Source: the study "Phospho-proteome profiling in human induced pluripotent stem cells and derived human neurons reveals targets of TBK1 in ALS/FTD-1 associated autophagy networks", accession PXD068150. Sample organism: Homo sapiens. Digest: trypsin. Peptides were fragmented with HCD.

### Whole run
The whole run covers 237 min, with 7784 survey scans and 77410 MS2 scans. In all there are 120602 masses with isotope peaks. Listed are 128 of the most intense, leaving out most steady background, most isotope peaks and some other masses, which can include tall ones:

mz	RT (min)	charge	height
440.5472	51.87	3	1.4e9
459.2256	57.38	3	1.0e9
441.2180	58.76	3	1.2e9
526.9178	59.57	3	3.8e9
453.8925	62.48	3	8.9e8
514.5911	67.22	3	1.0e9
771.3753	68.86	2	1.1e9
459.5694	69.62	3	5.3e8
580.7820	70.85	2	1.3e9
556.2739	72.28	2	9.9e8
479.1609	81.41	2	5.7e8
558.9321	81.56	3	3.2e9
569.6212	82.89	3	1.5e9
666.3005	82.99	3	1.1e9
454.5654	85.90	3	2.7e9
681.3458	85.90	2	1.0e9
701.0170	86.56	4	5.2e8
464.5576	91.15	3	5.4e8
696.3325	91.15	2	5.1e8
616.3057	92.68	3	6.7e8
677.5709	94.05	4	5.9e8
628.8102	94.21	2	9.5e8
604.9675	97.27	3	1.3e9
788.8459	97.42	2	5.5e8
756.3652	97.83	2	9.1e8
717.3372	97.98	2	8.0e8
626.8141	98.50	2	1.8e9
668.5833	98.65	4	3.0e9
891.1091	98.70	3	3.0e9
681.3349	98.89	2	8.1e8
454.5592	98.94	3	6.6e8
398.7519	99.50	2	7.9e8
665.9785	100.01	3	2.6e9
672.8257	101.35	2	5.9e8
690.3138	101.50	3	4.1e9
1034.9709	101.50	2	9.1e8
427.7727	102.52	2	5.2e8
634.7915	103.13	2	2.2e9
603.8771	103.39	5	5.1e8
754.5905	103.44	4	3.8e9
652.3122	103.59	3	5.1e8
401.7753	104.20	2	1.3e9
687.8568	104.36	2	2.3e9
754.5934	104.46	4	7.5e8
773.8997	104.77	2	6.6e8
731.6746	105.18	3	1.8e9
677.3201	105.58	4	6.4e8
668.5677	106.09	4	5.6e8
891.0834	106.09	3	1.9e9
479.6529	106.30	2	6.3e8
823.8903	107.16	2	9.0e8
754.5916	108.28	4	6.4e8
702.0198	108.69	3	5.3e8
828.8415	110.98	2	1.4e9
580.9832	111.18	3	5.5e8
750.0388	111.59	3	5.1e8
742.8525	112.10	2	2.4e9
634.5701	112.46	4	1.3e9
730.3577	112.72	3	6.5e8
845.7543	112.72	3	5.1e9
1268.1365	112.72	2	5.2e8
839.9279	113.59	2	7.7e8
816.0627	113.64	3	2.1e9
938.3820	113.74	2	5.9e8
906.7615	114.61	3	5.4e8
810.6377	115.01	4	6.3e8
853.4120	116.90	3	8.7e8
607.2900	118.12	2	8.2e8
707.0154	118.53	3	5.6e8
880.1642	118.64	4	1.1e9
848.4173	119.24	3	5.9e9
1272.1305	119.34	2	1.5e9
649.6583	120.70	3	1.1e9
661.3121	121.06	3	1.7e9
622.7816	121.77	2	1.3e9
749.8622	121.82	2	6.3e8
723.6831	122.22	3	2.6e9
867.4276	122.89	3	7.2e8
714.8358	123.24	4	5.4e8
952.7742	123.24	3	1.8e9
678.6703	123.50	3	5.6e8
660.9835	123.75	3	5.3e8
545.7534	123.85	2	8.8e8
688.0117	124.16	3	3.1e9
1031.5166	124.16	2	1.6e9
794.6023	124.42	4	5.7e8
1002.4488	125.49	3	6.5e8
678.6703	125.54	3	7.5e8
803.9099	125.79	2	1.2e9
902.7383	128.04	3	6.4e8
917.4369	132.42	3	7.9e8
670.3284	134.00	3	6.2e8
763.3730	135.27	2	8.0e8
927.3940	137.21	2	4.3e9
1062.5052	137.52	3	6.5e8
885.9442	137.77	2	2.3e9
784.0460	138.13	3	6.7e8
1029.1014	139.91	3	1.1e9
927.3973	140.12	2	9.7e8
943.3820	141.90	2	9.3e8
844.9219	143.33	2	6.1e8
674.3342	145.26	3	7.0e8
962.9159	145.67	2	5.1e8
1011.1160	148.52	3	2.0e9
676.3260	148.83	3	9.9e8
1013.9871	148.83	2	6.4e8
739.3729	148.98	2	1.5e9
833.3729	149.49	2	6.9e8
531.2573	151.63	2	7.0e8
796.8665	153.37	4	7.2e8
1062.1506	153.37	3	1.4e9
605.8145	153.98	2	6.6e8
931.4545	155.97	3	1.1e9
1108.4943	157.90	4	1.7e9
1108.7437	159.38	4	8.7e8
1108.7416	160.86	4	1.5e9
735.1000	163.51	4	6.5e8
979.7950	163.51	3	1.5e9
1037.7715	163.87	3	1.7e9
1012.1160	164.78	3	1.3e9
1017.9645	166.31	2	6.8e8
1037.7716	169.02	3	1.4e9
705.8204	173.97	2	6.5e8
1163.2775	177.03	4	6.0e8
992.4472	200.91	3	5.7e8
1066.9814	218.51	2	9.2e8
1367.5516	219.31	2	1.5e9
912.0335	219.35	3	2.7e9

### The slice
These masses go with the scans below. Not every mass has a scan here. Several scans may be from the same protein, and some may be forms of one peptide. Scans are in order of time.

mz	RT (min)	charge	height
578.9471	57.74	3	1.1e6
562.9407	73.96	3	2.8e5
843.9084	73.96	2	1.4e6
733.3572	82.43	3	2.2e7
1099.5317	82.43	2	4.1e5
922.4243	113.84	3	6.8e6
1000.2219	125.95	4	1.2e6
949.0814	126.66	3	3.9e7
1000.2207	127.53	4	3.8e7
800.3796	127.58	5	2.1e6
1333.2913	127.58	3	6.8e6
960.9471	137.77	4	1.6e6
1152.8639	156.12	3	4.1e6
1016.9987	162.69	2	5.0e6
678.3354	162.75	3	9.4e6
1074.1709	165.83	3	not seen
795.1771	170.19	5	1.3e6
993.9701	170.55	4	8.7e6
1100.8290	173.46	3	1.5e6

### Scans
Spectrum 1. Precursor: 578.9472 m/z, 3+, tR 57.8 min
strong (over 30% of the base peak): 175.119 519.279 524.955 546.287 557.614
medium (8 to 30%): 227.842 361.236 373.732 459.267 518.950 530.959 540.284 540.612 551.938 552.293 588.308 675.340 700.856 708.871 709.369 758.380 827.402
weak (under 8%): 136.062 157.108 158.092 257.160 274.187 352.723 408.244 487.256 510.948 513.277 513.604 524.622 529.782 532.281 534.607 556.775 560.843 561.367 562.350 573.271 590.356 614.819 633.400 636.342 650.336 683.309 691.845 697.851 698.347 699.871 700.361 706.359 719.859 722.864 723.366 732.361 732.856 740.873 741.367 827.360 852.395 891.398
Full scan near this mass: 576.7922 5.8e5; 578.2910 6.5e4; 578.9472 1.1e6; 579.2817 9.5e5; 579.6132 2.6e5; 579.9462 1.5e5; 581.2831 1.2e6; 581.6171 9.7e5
Match: (+304.21)-RERS(+79.97)M(+15.99)SENAVR
ID confidence: near certain, 98%
Fragment annotation:
157.108 y1-H2O
158.092 y1-NH3
175.119 y1
257.160 y2-NH3
274.187 y2
373.732 b3^2
408.244 b4-H3PO4^2
459.267 y4
546.287 p-H3PO4^3
557.614 p-CH4SO^3
573.271 p-NH3^3
588.308 y5
590.356 b2
675.340 y6
758.380 y7-CH4SO
891.398 y8-H3PO4

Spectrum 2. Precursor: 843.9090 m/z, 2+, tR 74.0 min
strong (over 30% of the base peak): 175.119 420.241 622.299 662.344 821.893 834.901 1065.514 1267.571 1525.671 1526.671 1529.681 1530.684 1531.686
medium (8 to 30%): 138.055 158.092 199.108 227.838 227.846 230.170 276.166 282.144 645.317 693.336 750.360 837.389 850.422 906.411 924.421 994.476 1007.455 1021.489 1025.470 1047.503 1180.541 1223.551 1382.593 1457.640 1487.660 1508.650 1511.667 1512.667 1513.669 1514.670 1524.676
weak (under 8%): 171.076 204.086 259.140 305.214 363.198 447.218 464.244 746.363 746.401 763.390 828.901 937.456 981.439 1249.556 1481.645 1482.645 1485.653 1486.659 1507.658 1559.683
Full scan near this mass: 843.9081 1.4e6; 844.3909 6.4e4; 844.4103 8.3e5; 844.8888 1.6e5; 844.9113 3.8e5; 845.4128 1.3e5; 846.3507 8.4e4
Match: (+304.21)-DSDAGSSTPTTSTR
ID confidence: near certain, 99%
Fragment annotation:
158.092 y1-NH3
175.119 y1
199.108 int TP
259.140 y2-NH3
276.166 y2
305.214 cleaved tag
363.198 y3
420.241 b1
447.218 y4-NH3
464.244 y4
622.299 b3
645.317 y6-NH3
662.344 y6
693.336 b4
746.363 y7-NH3
750.360 b5
763.390 y7
834.901 p-H2O^2
837.389 b6
850.422 y8
906.411 b7-H2O
924.421 b7
937.456 y9
994.476 y10
1007.455 b8-H2O
1025.470 b8
1047.503 y11-H2O
1065.514 y11
1180.541 y12
1249.556 y13-H2O
1267.571 y13

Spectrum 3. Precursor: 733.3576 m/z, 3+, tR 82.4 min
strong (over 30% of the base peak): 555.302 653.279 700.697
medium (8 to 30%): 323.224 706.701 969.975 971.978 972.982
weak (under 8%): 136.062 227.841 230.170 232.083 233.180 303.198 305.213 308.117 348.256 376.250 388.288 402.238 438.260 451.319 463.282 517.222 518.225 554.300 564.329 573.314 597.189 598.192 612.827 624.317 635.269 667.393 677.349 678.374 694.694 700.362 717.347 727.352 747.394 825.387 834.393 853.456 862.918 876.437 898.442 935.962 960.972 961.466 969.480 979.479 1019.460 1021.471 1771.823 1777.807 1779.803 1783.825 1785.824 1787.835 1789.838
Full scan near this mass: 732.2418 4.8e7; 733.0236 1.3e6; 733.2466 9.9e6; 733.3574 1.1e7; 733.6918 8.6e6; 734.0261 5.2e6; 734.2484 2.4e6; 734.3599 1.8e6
Match: (+304.21)-ASTNS(+79.97)ETNRGESEK(+304.21)
ID confidence: near certain, 99%
Fragment annotation:
305.213 cleaved tag
348.256 a1
376.250 b1
451.319 y1
463.282 b2
564.329 b3
612.827 y8^2
624.317 b9-H3PO4^2
667.393 y3
677.349 y9^2
678.374 b4
700.697 p-H3PO4^3
717.347 b11-H3PO4^2
727.352 p-H2O^3
747.394 b5-H3PO4
825.387 b13-H3PO4^2
853.456 y5
862.918 y13-H3PO4^2
876.437 b6-H3PO4

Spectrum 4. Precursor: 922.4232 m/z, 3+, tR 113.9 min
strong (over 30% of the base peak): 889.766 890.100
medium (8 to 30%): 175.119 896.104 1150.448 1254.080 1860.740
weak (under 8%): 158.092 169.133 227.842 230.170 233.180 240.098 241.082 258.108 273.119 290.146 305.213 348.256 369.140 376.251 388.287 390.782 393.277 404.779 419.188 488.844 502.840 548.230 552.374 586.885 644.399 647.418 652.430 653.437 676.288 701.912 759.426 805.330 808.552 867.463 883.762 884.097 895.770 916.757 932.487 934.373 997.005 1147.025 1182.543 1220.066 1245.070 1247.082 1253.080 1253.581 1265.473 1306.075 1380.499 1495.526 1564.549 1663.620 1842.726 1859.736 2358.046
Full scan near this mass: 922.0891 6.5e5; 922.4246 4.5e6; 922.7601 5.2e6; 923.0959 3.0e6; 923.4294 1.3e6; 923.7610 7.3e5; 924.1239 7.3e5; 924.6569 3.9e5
Match: (+304.21)-AK(+304.21)PVVS(+79.97)DDDSEEEQEEDR
ID confidence: near certain, 99%
Fragment annotation:
158.092 y1-NH3
175.119 y1
240.098 int EQ-H2O
258.108 int EQ
273.119 y2-NH3
290.146 y2
305.213 cleaved tag
348.256 a1
376.251 b1
404.779 b2^2
419.188 y3
502.840 b4^2
548.230 y4
552.374 b5^2
586.885 b6-H3PO4^2
644.399 b7-H3PO4^2
676.288 y5
701.912 b8-H3PO4^2
759.426 b9-H3PO4^2
805.330 y6
808.552 b2
867.463 b11-H3PO4^2
889.766 p-H3PO4^3
890.100 p-H3PO4^3+i
916.757 p-NH3^3
934.373 y7
1150.448 y9
1247.082 b17-H3PO4^2
1265.473 y10
1380.499 y11
1495.526 y12
1564.549 y13-H3PO4
1663.620 y14-H3PO4
1859.736 y16-H3PO4
1860.740 y16-H3PO4+i

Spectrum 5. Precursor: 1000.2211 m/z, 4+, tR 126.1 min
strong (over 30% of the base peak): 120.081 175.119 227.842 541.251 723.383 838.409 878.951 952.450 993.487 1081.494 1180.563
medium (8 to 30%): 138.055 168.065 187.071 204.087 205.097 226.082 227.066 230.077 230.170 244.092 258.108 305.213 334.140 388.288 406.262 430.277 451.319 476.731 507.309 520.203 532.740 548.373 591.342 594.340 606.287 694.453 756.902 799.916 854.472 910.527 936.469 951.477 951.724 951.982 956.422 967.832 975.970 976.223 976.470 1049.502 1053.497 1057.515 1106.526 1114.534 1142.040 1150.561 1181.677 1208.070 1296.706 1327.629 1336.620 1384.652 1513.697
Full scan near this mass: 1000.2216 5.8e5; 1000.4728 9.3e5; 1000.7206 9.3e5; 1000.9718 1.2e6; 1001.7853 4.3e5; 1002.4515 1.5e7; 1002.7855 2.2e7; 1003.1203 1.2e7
Match: (+304.21)-TTSEDNEVFGEADANQNN(+0.98)GTSSQDTAVTDSK(+304.21)R
ID confidence: very likely, 95%
Fragment annotation:
120.081 immonium F
175.119 y1
187.071 int GE
205.097 int FG
226.082 int NE-H2O
230.077 int DN
244.092 int NE
258.108 int GEA
305.213 cleaved tag
334.140 int FGE
406.262 b1
507.309 b2
591.342 y8^2
594.340 b3
694.453 y3
723.383 b4
799.916 y12^2
838.409 b5
878.951 y14^2
910.527 y5
936.469 y15^2
952.450 b6
993.487 y16^2
1053.497 a7
1057.515 y17^2
1081.494 b7
1114.534 y18^2
1180.563 b8
1181.677 y8
1296.706 y9
1327.629 b9
1384.652 b10
1513.697 b11

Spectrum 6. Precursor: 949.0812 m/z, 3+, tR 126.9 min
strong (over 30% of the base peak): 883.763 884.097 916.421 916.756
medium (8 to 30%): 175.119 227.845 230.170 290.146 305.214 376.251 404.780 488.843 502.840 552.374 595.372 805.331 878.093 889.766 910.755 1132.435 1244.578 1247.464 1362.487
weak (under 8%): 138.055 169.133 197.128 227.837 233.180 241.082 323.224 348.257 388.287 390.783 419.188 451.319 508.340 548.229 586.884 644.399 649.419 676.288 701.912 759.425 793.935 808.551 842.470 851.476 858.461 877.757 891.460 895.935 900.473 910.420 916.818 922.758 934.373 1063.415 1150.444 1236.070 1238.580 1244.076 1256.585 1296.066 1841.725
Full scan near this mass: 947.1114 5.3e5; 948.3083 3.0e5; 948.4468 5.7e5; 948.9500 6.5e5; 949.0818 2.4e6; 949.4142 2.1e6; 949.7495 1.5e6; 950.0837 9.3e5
Relative to scan 4, this peptide measures about 79.97 Da heavier. Shared peaks include scan 4's b5^2, y1, y2, y3, y4, y5, y6 and y7.
Match: (+304.21)-AK(+304.21)PVVS(+79.97)DDDS(+79.97)EEEQEEDR
ID confidence: near certain, 99%
Fragment annotation:
175.119 y1
290.146 y2
305.214 cleaved tag
348.257 a1
376.251 b1
404.780 b2^2
419.188 y3
502.840 b4^2
548.229 y4
552.374 b5^2
586.884 b6-H3PO4^2
644.399 b7-H3PO4^2
676.288 y5
701.912 b8-H3PO4^2
759.425 b9-H3PO4^2
805.331 y6
808.551 b2
916.421 p-H3PO4^3
916.756 p-H3PO4^3+i
934.373 y7
1063.415 y8
1132.435 y9-H3PO4
1247.464 y10-H3PO4
1362.487 y11-H3PO4

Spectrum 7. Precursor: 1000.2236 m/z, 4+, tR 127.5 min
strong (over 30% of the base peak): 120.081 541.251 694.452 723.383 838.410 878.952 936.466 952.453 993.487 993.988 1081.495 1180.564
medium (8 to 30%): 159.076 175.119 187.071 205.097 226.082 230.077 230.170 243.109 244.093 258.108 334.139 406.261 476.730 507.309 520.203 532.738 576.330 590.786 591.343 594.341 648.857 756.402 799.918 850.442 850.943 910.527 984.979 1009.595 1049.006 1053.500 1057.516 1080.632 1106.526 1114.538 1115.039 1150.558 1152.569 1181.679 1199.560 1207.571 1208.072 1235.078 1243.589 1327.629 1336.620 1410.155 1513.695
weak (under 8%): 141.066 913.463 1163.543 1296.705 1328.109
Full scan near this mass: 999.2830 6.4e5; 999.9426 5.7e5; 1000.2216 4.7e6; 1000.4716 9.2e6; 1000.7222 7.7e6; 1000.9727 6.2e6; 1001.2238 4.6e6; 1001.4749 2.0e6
The same precursor as scan 5. Recurring here: that scan's y8^2, y9, y12^2, y14^2, y15^2, y16^2, y17^2 and y18^2.
Match: (+304.21)-TTSEDNEVFGEADANQNN(+0.98)GTSSQDTAVTDSK(+304.21)R
ID confidence: near certain, 98%
Fragment annotation:
120.081 immonium F
141.066 int GT-H2O
159.076 int GT
175.119 y1
187.071 int GE
205.097 int FG
226.082 int NE-H2O
230.077 int DN
243.109 int NQ
244.093 int NE
258.108 int GEA
334.139 int FGE
406.261 b1
507.309 b2
576.330 b3-H2O
591.343 y8^2
594.341 b3
648.857 y9^2
694.452 y3
723.383 b4
756.402 y11^2
799.918 y12^2
838.410 b5
850.442 y13^2
850.943 y13^2+i
878.952 y14^2
910.527 y5
936.466 y15^2
952.453 b6
984.979 y16-NH3^2
993.487 y16^2
993.988 y16^2+i
1009.595 y6
1049.006 y17-NH3^2
1053.500 a7
1057.516 y17^2
1080.632 y7
1081.495 b7
1114.538 y18^2
1115.039 y18^2+i
1152.569 a8
1163.543 b8-NH3
1180.564 b8
1181.679 y8
1207.571 y20^2
1208.072 y20^2+i
1296.705 y9
1327.629 b9
1513.695 b11

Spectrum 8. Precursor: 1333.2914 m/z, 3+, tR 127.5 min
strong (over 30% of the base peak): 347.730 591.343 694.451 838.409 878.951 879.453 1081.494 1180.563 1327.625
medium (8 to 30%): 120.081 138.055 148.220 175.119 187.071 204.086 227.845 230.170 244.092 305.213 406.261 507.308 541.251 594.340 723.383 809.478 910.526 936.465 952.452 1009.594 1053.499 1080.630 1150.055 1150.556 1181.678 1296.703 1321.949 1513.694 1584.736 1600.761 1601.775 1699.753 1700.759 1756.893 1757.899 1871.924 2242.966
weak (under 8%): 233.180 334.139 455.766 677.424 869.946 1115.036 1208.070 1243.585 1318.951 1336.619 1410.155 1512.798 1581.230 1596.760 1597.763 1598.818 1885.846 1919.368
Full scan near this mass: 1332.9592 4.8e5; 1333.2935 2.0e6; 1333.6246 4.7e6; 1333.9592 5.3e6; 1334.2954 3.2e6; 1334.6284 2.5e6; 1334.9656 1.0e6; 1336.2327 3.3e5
The same neutral mass as scan 5, in a different charge state. The peaks in common include that scan's y1, y3, y5, y8, y8^2, y9, y14^2 and y15^2.
Match: (+304.21)-TTSEDNEVFGEADANQNN(+0.98)GTSSQDTAVTDSK(+304.21)R
ID confidence: near certain, 98%
Fragment annotation:
120.081 immonium F
175.119 y1
187.071 int GE
244.092 int NE
305.213 cleaved tag
334.139 int FGE
347.730 y3^2
406.261 b1
455.766 y5^2
507.308 b2
591.343 y8^2
594.340 b3
677.424 y3-NH3
694.451 y3
723.383 b4
809.478 y4
838.409 b5
869.946 y14-H2O^2
878.951 y14^2
879.453 y14^2+i
910.526 y5
936.465 y15^2
952.452 b6
1009.594 y6
1053.499 a7
1080.630 y7
1081.494 b7
1150.055 y19^2
1150.556 y19^2+i
1180.563 b8
1181.678 y8
1296.703 y9
1327.625 b9
1513.694 b11
1584.736 b12
1598.818 y12
1699.753 b13
1700.759 b13+i
1756.893 y14
1757.899 y14+i
1871.924 y15

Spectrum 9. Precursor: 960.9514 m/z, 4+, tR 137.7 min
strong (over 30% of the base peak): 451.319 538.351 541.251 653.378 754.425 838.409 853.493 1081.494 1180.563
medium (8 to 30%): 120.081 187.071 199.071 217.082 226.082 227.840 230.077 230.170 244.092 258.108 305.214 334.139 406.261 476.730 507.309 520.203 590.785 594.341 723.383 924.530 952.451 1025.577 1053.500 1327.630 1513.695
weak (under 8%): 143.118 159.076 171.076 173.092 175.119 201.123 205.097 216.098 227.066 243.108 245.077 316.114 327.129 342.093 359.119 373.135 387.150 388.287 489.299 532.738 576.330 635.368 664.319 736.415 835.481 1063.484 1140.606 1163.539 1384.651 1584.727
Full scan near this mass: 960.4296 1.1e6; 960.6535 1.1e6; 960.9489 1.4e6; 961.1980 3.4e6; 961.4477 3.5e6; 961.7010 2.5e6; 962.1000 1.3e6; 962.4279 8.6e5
Compared with scan 8, the neutral mass is about 157.08 Da lighter. Recurring here: scan 8's b4, b5, b6, b7, b8, b9, b11 and b12.
Match: (+304.21)-TTSEDNEVFGEADANQNNGTSSQDTAVTDSK(+304.21)
ID confidence: near certain, 99%
Fragment annotation:
120.081 immonium F
159.076 int GT
173.092 int TA
187.071 int GE
199.071 int SE-H2O
201.123 int VT
205.097 int FG
216.098 int SQ
217.082 int SE
226.082 int NE-H2O
227.066 int ED-H2O
230.077 int DN
243.108 int NQ
244.092 int NE
245.077 int ED
258.108 int GEA
305.214 cleaved tag
316.114 int EAD
334.139 int FGE
359.119 int EDN
373.135 int GEAD
387.150 int EADA
406.261 b1
451.319 y1
489.299 b2-H2O
507.309 b2
538.351 y2
576.330 b3-H2O
594.341 b3
635.368 y3-H2O
653.378 y3
723.383 b4
736.415 y4-H2O
754.425 y4
835.481 y5-H2O
838.409 b5
853.493 y5
924.530 y6
952.451 b6
1025.577 y7
1053.500 a7
1063.484 b7-H2O
1081.494 b7
1140.606 y8
1163.539 b8-NH3
1180.563 b8
1327.630 b9
1384.651 b10
1513.695 b11
1584.727 b12

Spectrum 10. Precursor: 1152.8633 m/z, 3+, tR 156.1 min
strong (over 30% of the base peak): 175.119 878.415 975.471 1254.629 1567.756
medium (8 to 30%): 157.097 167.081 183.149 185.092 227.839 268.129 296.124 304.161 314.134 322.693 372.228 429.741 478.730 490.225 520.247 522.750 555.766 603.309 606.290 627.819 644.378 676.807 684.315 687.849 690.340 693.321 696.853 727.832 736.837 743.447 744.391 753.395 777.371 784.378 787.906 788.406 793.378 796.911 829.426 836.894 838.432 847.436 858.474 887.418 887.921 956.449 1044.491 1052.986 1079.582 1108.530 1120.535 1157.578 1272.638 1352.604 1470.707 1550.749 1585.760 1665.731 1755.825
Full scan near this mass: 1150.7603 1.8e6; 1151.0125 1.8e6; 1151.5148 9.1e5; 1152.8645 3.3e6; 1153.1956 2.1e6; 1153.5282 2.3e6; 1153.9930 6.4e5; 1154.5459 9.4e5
Match: (+304.21)-RNS(+79.97)VDTATSSSLSTPSEPLS(+79.97)PTSSLGEER
ID confidence: near certain, 99%
Fragment annotation:
157.097 int PS-CO
167.081 int PS-H2O
175.119 y1
185.092 int PS
296.124 int PSE-H2O
304.161 y2
314.134 int PSE
322.693 b3-H3PO4^2
372.228 b4-H3PO4^2
429.741 b5-H3PO4^2
478.730 b5^2
490.225 y4
520.247 b6-H2O^2
522.750 y10-H3PO4^2
555.766 b7-H2O^2
603.309 y5
606.290 b8-H2O^2
627.819 y12-H3PO4^2
644.378 b3-H3PO4
676.807 y12^2
690.340 y6
693.321 b10-H2O^2
696.853 b11-H3PO4^2
736.837 b11-H2O^2
743.447 b4-H3PO4
753.395 b12-H3PO4^2
777.371 y7
784.378 y15-H3PO4^2
793.378 b12-H2O^2
796.911 b13-H3PO4^2
836.894 b13-H2O^2
847.436 b14-H3PO4^2
858.474 b5-H3PO4
878.415 y8
887.418 b14-H2O^2
887.921 b14-H2O^2+i
956.449 b5
975.471 y9
1044.491 y10-H3PO4
1052.986 b17^2
1157.578 y11-H3PO4
1254.629 y12-H3PO4
1352.604 y12
1470.707 y14-H3PO4
1567.756 y15-H3PO4
1585.760 b12-H2O
1665.731 y15
1755.825 y17-H3PO4

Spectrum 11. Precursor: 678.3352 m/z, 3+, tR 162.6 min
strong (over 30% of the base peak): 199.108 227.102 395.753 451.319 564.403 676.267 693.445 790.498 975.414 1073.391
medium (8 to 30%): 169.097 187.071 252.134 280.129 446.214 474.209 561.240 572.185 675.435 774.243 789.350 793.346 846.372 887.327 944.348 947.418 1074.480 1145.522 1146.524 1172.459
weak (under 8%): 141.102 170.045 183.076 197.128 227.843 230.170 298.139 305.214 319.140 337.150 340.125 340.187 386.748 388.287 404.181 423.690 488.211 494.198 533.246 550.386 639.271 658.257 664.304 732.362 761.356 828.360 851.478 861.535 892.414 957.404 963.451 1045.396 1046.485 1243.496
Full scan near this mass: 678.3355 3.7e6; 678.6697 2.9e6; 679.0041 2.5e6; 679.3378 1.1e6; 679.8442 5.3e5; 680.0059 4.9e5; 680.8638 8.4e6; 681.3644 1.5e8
Match: (+42.01)-AS(+79.97)PGHSDLGEVAPEIK(+304.21)
ID confidence: near certain, 99%
Fragment annotation:
141.102 int AP-CO
169.097 int AP
183.076 b2-H3PO4
187.071 int GE
199.108 int PE-CO
227.102 int PE
280.129 b3-H3PO4
298.139 int APE
305.214 cleaved tag
337.150 b4-H3PO4
340.125 int HSD
340.187 int PEI
386.748 y4-H2O^2
395.753 y4^2
423.690 b9-H3PO4^2
451.319 y1
474.209 b5-H3PO4
488.211 b10-H3PO4^2
494.198 int PGHSD
561.240 b6-H3PO4
564.403 y2
572.185 b5
675.435 y3-H2O
676.267 b7-H3PO4
693.445 y3
774.243 b7
789.350 b8-H3PO4
790.498 y4
846.372 b9-H3PO4
861.535 y5
887.327 b8
944.348 b9
975.414 b10-H3PO4
1045.396 a10
1073.391 b10
1074.480 b11-H3PO4
1145.522 b12-H3PO4
1146.524 b12-H3PO4+i
1172.459 b11
1243.496 b12

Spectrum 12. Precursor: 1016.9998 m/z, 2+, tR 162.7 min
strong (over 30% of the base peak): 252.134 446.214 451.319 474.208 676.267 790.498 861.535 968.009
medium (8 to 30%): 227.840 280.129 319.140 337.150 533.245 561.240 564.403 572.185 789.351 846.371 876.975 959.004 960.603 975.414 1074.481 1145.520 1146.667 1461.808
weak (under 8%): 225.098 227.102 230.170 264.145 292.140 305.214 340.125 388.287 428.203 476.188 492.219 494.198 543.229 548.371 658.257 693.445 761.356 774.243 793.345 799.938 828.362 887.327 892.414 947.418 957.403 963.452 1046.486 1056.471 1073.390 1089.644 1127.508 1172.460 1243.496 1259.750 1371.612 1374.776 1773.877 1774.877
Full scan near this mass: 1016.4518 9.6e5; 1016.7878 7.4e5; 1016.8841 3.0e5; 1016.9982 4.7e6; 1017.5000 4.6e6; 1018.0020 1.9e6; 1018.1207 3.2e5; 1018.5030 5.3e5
Same neutral mass as scan 11, at another charge and at about the same time. Shared peaks include that scan's b10, b11, b12, y1, y2, y3, y4 and y5.
Match: (+42.01)-AS(+79.97)PGHSDLGEVAPEIK(+304.21)
ID confidence: near certain, 99%
Fragment annotation:
225.098 int HS
227.102 int PE
280.129 b3-H3PO4
292.140 int PGH
305.214 cleaved tag
337.150 b4-H3PO4
340.125 int HSD
451.319 y1
474.208 b5-H3PO4
494.198 int PGHSD
561.240 b6-H3PO4
564.403 y2
572.185 b5
676.267 b7-H3PO4
693.445 y3
774.243 b7
789.351 b8-H3PO4
790.498 y4
799.938 y12^2
846.371 b9-H3PO4
861.535 y5
876.975 y14^2
887.327 b8
960.603 y6
968.009 p-H3PO4^2
975.414 b10-H3PO4
1073.390 b10
1074.481 b11-H3PO4
1089.644 y7
1145.520 b12-H3PO4
1146.667 y8
1172.460 b11
1243.496 b12
1259.750 y9
1371.612 b14-H3PO4
1374.776 y10
1461.808 y11

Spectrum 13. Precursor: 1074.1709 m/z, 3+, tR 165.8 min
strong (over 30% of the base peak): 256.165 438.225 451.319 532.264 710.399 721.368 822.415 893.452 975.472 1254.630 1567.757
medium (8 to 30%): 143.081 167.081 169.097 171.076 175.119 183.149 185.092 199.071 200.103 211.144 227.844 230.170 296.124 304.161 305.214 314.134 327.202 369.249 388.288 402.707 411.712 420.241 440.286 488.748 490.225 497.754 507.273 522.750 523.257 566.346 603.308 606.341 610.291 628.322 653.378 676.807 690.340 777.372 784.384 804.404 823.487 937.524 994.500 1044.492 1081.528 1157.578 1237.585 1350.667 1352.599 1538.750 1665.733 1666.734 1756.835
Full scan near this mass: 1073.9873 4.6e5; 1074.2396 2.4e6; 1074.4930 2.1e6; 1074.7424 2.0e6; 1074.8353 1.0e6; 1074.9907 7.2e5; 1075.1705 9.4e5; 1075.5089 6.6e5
Compared with scan 10, this peptide measures about 236.08 Da lighter. Recurring here: that scan's y4, y5, y6, y7, y9, y12, y12^2 and y15.
Match: (+304.21)-NSVDTATSSSLSTPSEPLS(+79.97)PTSSLGEER
ID confidence: very likely, 90%
Fragment annotation:
175.119 y1
296.124 int PSE-H2O
304.161 y2
305.214 cleaved tag
314.134 int PSE
490.225 y4
522.750 y10-H3PO4^2
603.308 y5
676.807 y12^2
690.340 y6
777.372 y7
784.384 y15-H3PO4^2
804.404 b5-NH3
975.472 y9
1044.492 y10-H3PO4
1157.578 y11-H3PO4
1237.585 b10-NH3
1350.667 b11-NH3
1352.599 y12
1538.750 b13-NH3
1567.757 y15-H3PO4
1665.733 y15
1666.734 y15+i

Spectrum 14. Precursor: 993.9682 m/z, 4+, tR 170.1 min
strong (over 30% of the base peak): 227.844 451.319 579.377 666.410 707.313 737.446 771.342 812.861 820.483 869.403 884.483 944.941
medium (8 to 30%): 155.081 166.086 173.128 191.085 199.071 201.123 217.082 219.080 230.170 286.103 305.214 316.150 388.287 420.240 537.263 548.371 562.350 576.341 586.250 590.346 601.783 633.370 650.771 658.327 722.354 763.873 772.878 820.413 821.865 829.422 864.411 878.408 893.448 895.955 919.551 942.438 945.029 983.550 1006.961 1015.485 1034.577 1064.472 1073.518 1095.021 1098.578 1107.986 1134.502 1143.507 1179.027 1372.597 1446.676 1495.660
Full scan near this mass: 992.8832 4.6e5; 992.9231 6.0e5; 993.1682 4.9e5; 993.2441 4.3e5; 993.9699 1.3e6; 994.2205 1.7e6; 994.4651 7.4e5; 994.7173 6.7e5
Match: (+304.21)-DRPS(+79.97)ESDELQTIQEDSAATSESLDVM(+15.99)ASQK(+304.21) at M+1
ID confidence: toss-up, 50%
Not ruled out: (+304.21)-DRPSES(+79.97)DELQTIQEDSAATSESLDVM(+15.99)ASQK(+304.21) at M+1, toss-up, 45%
Same sequence; the site is what is uncertain.
Fragment annotation, assuming the first:
173.128 int SL-CO
191.085 int M(+15.99)A-CO
199.071 int ES-H2O
201.123 int SL
217.082 int ES
219.080 int M(+15.99)A
305.214 cleaved tag
316.150 int SLD
420.240 b1
451.319 y1
537.263 b7-H3PO4^2
562.350 y2-NH3
576.341 b2
579.377 y2
586.250 b7^2
601.783 b8-H3PO4^2
650.771 b8^2
658.327 b9-H3PO4^2
666.410 y3
707.313 b9^2
722.354 b10-H3PO4^2
737.446 y4
771.342 b10^2
772.878 b11-H3PO4^2
812.861 b11-H2O^2
820.483 y5-CH4SO
821.865 b11^2
829.422 b12-H3PO4^2
869.403 b12-H2O^2
878.408 b12^2
884.483 y5
893.448 b13-H3PO4^2
919.551 y6-CH4SO
942.438 b13^2
983.550 y6
1006.961 b14^2
1015.485 b15-H3PO4^2
1034.577 y7-CH4SO
1064.472 b15^2
1073.518 b7-H3PO4
1098.578 y7
1107.986 b16^2
1134.502 b17-H2O^2
1143.507 b17^2
1179.027 b18^2
1372.597 b22-NH3^2

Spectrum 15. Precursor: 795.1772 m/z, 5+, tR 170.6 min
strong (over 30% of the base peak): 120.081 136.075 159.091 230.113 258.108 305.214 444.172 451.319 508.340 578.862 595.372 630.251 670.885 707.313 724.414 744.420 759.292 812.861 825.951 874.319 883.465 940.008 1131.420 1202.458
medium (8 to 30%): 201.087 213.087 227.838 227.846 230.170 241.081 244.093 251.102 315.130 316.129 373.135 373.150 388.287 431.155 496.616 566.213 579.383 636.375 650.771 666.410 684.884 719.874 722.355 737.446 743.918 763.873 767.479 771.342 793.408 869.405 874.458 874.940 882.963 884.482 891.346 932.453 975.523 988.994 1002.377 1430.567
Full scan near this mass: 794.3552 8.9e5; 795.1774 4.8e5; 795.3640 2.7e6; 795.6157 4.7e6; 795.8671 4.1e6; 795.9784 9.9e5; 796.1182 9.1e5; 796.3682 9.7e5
Match: (+304.21)-DRPSES(+79.97)DELQTIQEDSAATSESLDVM(+15.99)ASQK(+304.21)
ID confidence: toss-up, 60%
Not ruled out: (+304.21)-DRPS(+79.97)ESDELQTIQEDSAATSESLDVM(+15.99)ASQK(+304.21), long shot, 30%
Same sequence; the site is what is uncertain.
Fragment annotation, assuming the first:
305.214 cleaved tag
451.319 y1
579.383 y2
650.771 b8^2
666.410 y3
707.313 b9^2
722.355 b10-H3PO4^2
737.446 y4
771.342 b10^2
812.861 b11-H2O^2
869.405 b12-H2O^2
884.482 y5

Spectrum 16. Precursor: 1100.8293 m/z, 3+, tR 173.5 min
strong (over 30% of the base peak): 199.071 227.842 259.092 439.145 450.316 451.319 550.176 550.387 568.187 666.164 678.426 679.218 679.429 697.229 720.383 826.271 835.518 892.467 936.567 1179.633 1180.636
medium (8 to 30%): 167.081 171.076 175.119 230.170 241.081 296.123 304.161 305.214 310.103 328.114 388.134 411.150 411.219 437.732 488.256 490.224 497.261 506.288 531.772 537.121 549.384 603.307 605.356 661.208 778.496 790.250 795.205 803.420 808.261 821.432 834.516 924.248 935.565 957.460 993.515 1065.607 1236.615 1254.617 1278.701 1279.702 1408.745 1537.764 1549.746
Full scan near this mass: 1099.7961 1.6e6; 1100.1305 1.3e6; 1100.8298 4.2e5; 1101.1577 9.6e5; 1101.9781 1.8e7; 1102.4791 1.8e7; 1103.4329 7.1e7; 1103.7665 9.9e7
Match: (+304.21)-NSVDTATSSSLSTPSEPLS(+79.97)PTSS(+79.97)LGEER
ID confidence: long shot, 15%
Not ruled out: (+304.21)-NSVDTATS(+79.97)SSLSTPSEPLSPTSS(+79.97)LGEER, long shot, 10%; (+304.21)-NSVDTATSSSLSTPSEPLS(+79.97)PTS(+79.97)SLGEER, long shot, 10%; (+304.21)-NSVDTATS(+79.97)SSLSTPSEPLSPTS(+79.97)SLGEER, long shot, 10%
Same sequence; the site is what is uncertain.
Fragment annotation, assuming the first:
175.119 y1
304.161 y2
305.214 cleaved tag
490.224 y4
506.288 b2
603.307 y5
605.356 b3
720.383 b4
803.420 b5-H2O
821.432 b5
892.467 b6
957.460 y9-H3PO4
993.515 b7
1254.617 b10
1537.764 b13-H2O

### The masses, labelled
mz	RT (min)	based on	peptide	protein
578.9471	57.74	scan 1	(+304.21)-RERS(+79.97)M(+15.99)SENAVR	MFF
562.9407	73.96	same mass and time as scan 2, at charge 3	(+304.21)-DSDAGSSTPTTSTR	SMARCA4
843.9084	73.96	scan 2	(+304.21)-DSDAGSSTPTTSTR	SMARCA4
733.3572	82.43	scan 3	(+304.21)-ASTNS(+79.97)ETNRGESEK(+304.21)	MBP
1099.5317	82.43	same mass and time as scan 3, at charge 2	(+304.21)-ASTNS(+79.97)ETNRGESEK(+304.21)	MBP
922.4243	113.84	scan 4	(+304.21)-AK(+304.21)PVVS(+79.97)DDDSEEEQEEDR	SMARCA4
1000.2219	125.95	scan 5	(+304.21)-TTSEDNEVFGEADANQNN(+0.98)GTSSQDTAVTDSK(+304.21)R	MBP
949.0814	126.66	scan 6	(+304.21)-AK(+304.21)PVVS(+79.97)DDDS(+79.97)EEEQEEDR	SMARCA4
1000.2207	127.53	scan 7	(+304.21)-TTSEDNEVFGEADANQNN(+0.98)GTSSQDTAVTDSK(+304.21)R	MBP
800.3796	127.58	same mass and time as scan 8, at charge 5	(+304.21)-TTSEDNEVFGEADANQNN(+0.98)GTSSQDTAVTDSK(+304.21)R	MBP
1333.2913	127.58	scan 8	(+304.21)-TTSEDNEVFGEADANQNN(+0.98)GTSSQDTAVTDSK(+304.21)R	MBP
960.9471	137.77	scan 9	(+304.21)-TTSEDNEVFGEADANQNNGTSSQDTAVTDSK(+304.21)	MBP
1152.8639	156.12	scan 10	(+304.21)-RNS(+79.97)VDTATSSSLSTPSEPLS(+79.97)PTSSLGEER	GYS1
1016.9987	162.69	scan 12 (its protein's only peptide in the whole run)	(+42.01)-AS(+79.97)PGHSDLGEVAPEIK(+304.21)	URGCP (rests on one peptide)
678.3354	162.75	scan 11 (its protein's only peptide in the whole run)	(+42.01)-AS(+79.97)PGHSDLGEVAPEIK(+304.21)	URGCP (rests on one peptide)
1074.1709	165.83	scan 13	(+304.21)-NSVDTATSSSLSTPSEPLS(+79.97)PTSSLGEER	GYS1
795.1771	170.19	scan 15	(+304.21)-DRPSES(+79.97)DELQTIQEDSAATSESLDVM(+15.99)ASQK(+304.21) (site uncertain)	MBP
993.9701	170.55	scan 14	(+304.21)-DRPS(+79.97)ESDELQTIQEDSAATSESLDVM(+15.99)ASQK(+304.21) at M+1 (site uncertain)	MBP
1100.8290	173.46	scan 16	(+304.21)-NSVDTATSSSLSTPSEPLS(+79.97)PTSS(+79.97)LGEER (only a guess)	GYS1, if the peptide is right

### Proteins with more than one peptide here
- Scans 2, 4 and 6: 2 peptides of SWI/SNF-related matrix-associated actin-dependent regulator of chromatin subfamily A member 4 (SMARCA4, P51532). These scans cover residues 1416-1429 and 1622-1639 of its 1647 residues.
- Scans 3, 5, 7, 8, 9, 14 and 15: 4 peptides of Myelin basic protein (MBP, P02686). These scans cover residues 15-28, 38-69 and 109-138 of its 304 residues.
- Scans 10 and 13: 2 peptides of Glycogen [starch] synthase, muscle (GYS1, P13807). These scans cover residues 708-736 of its 737 residues. Scan 16 may belong here too.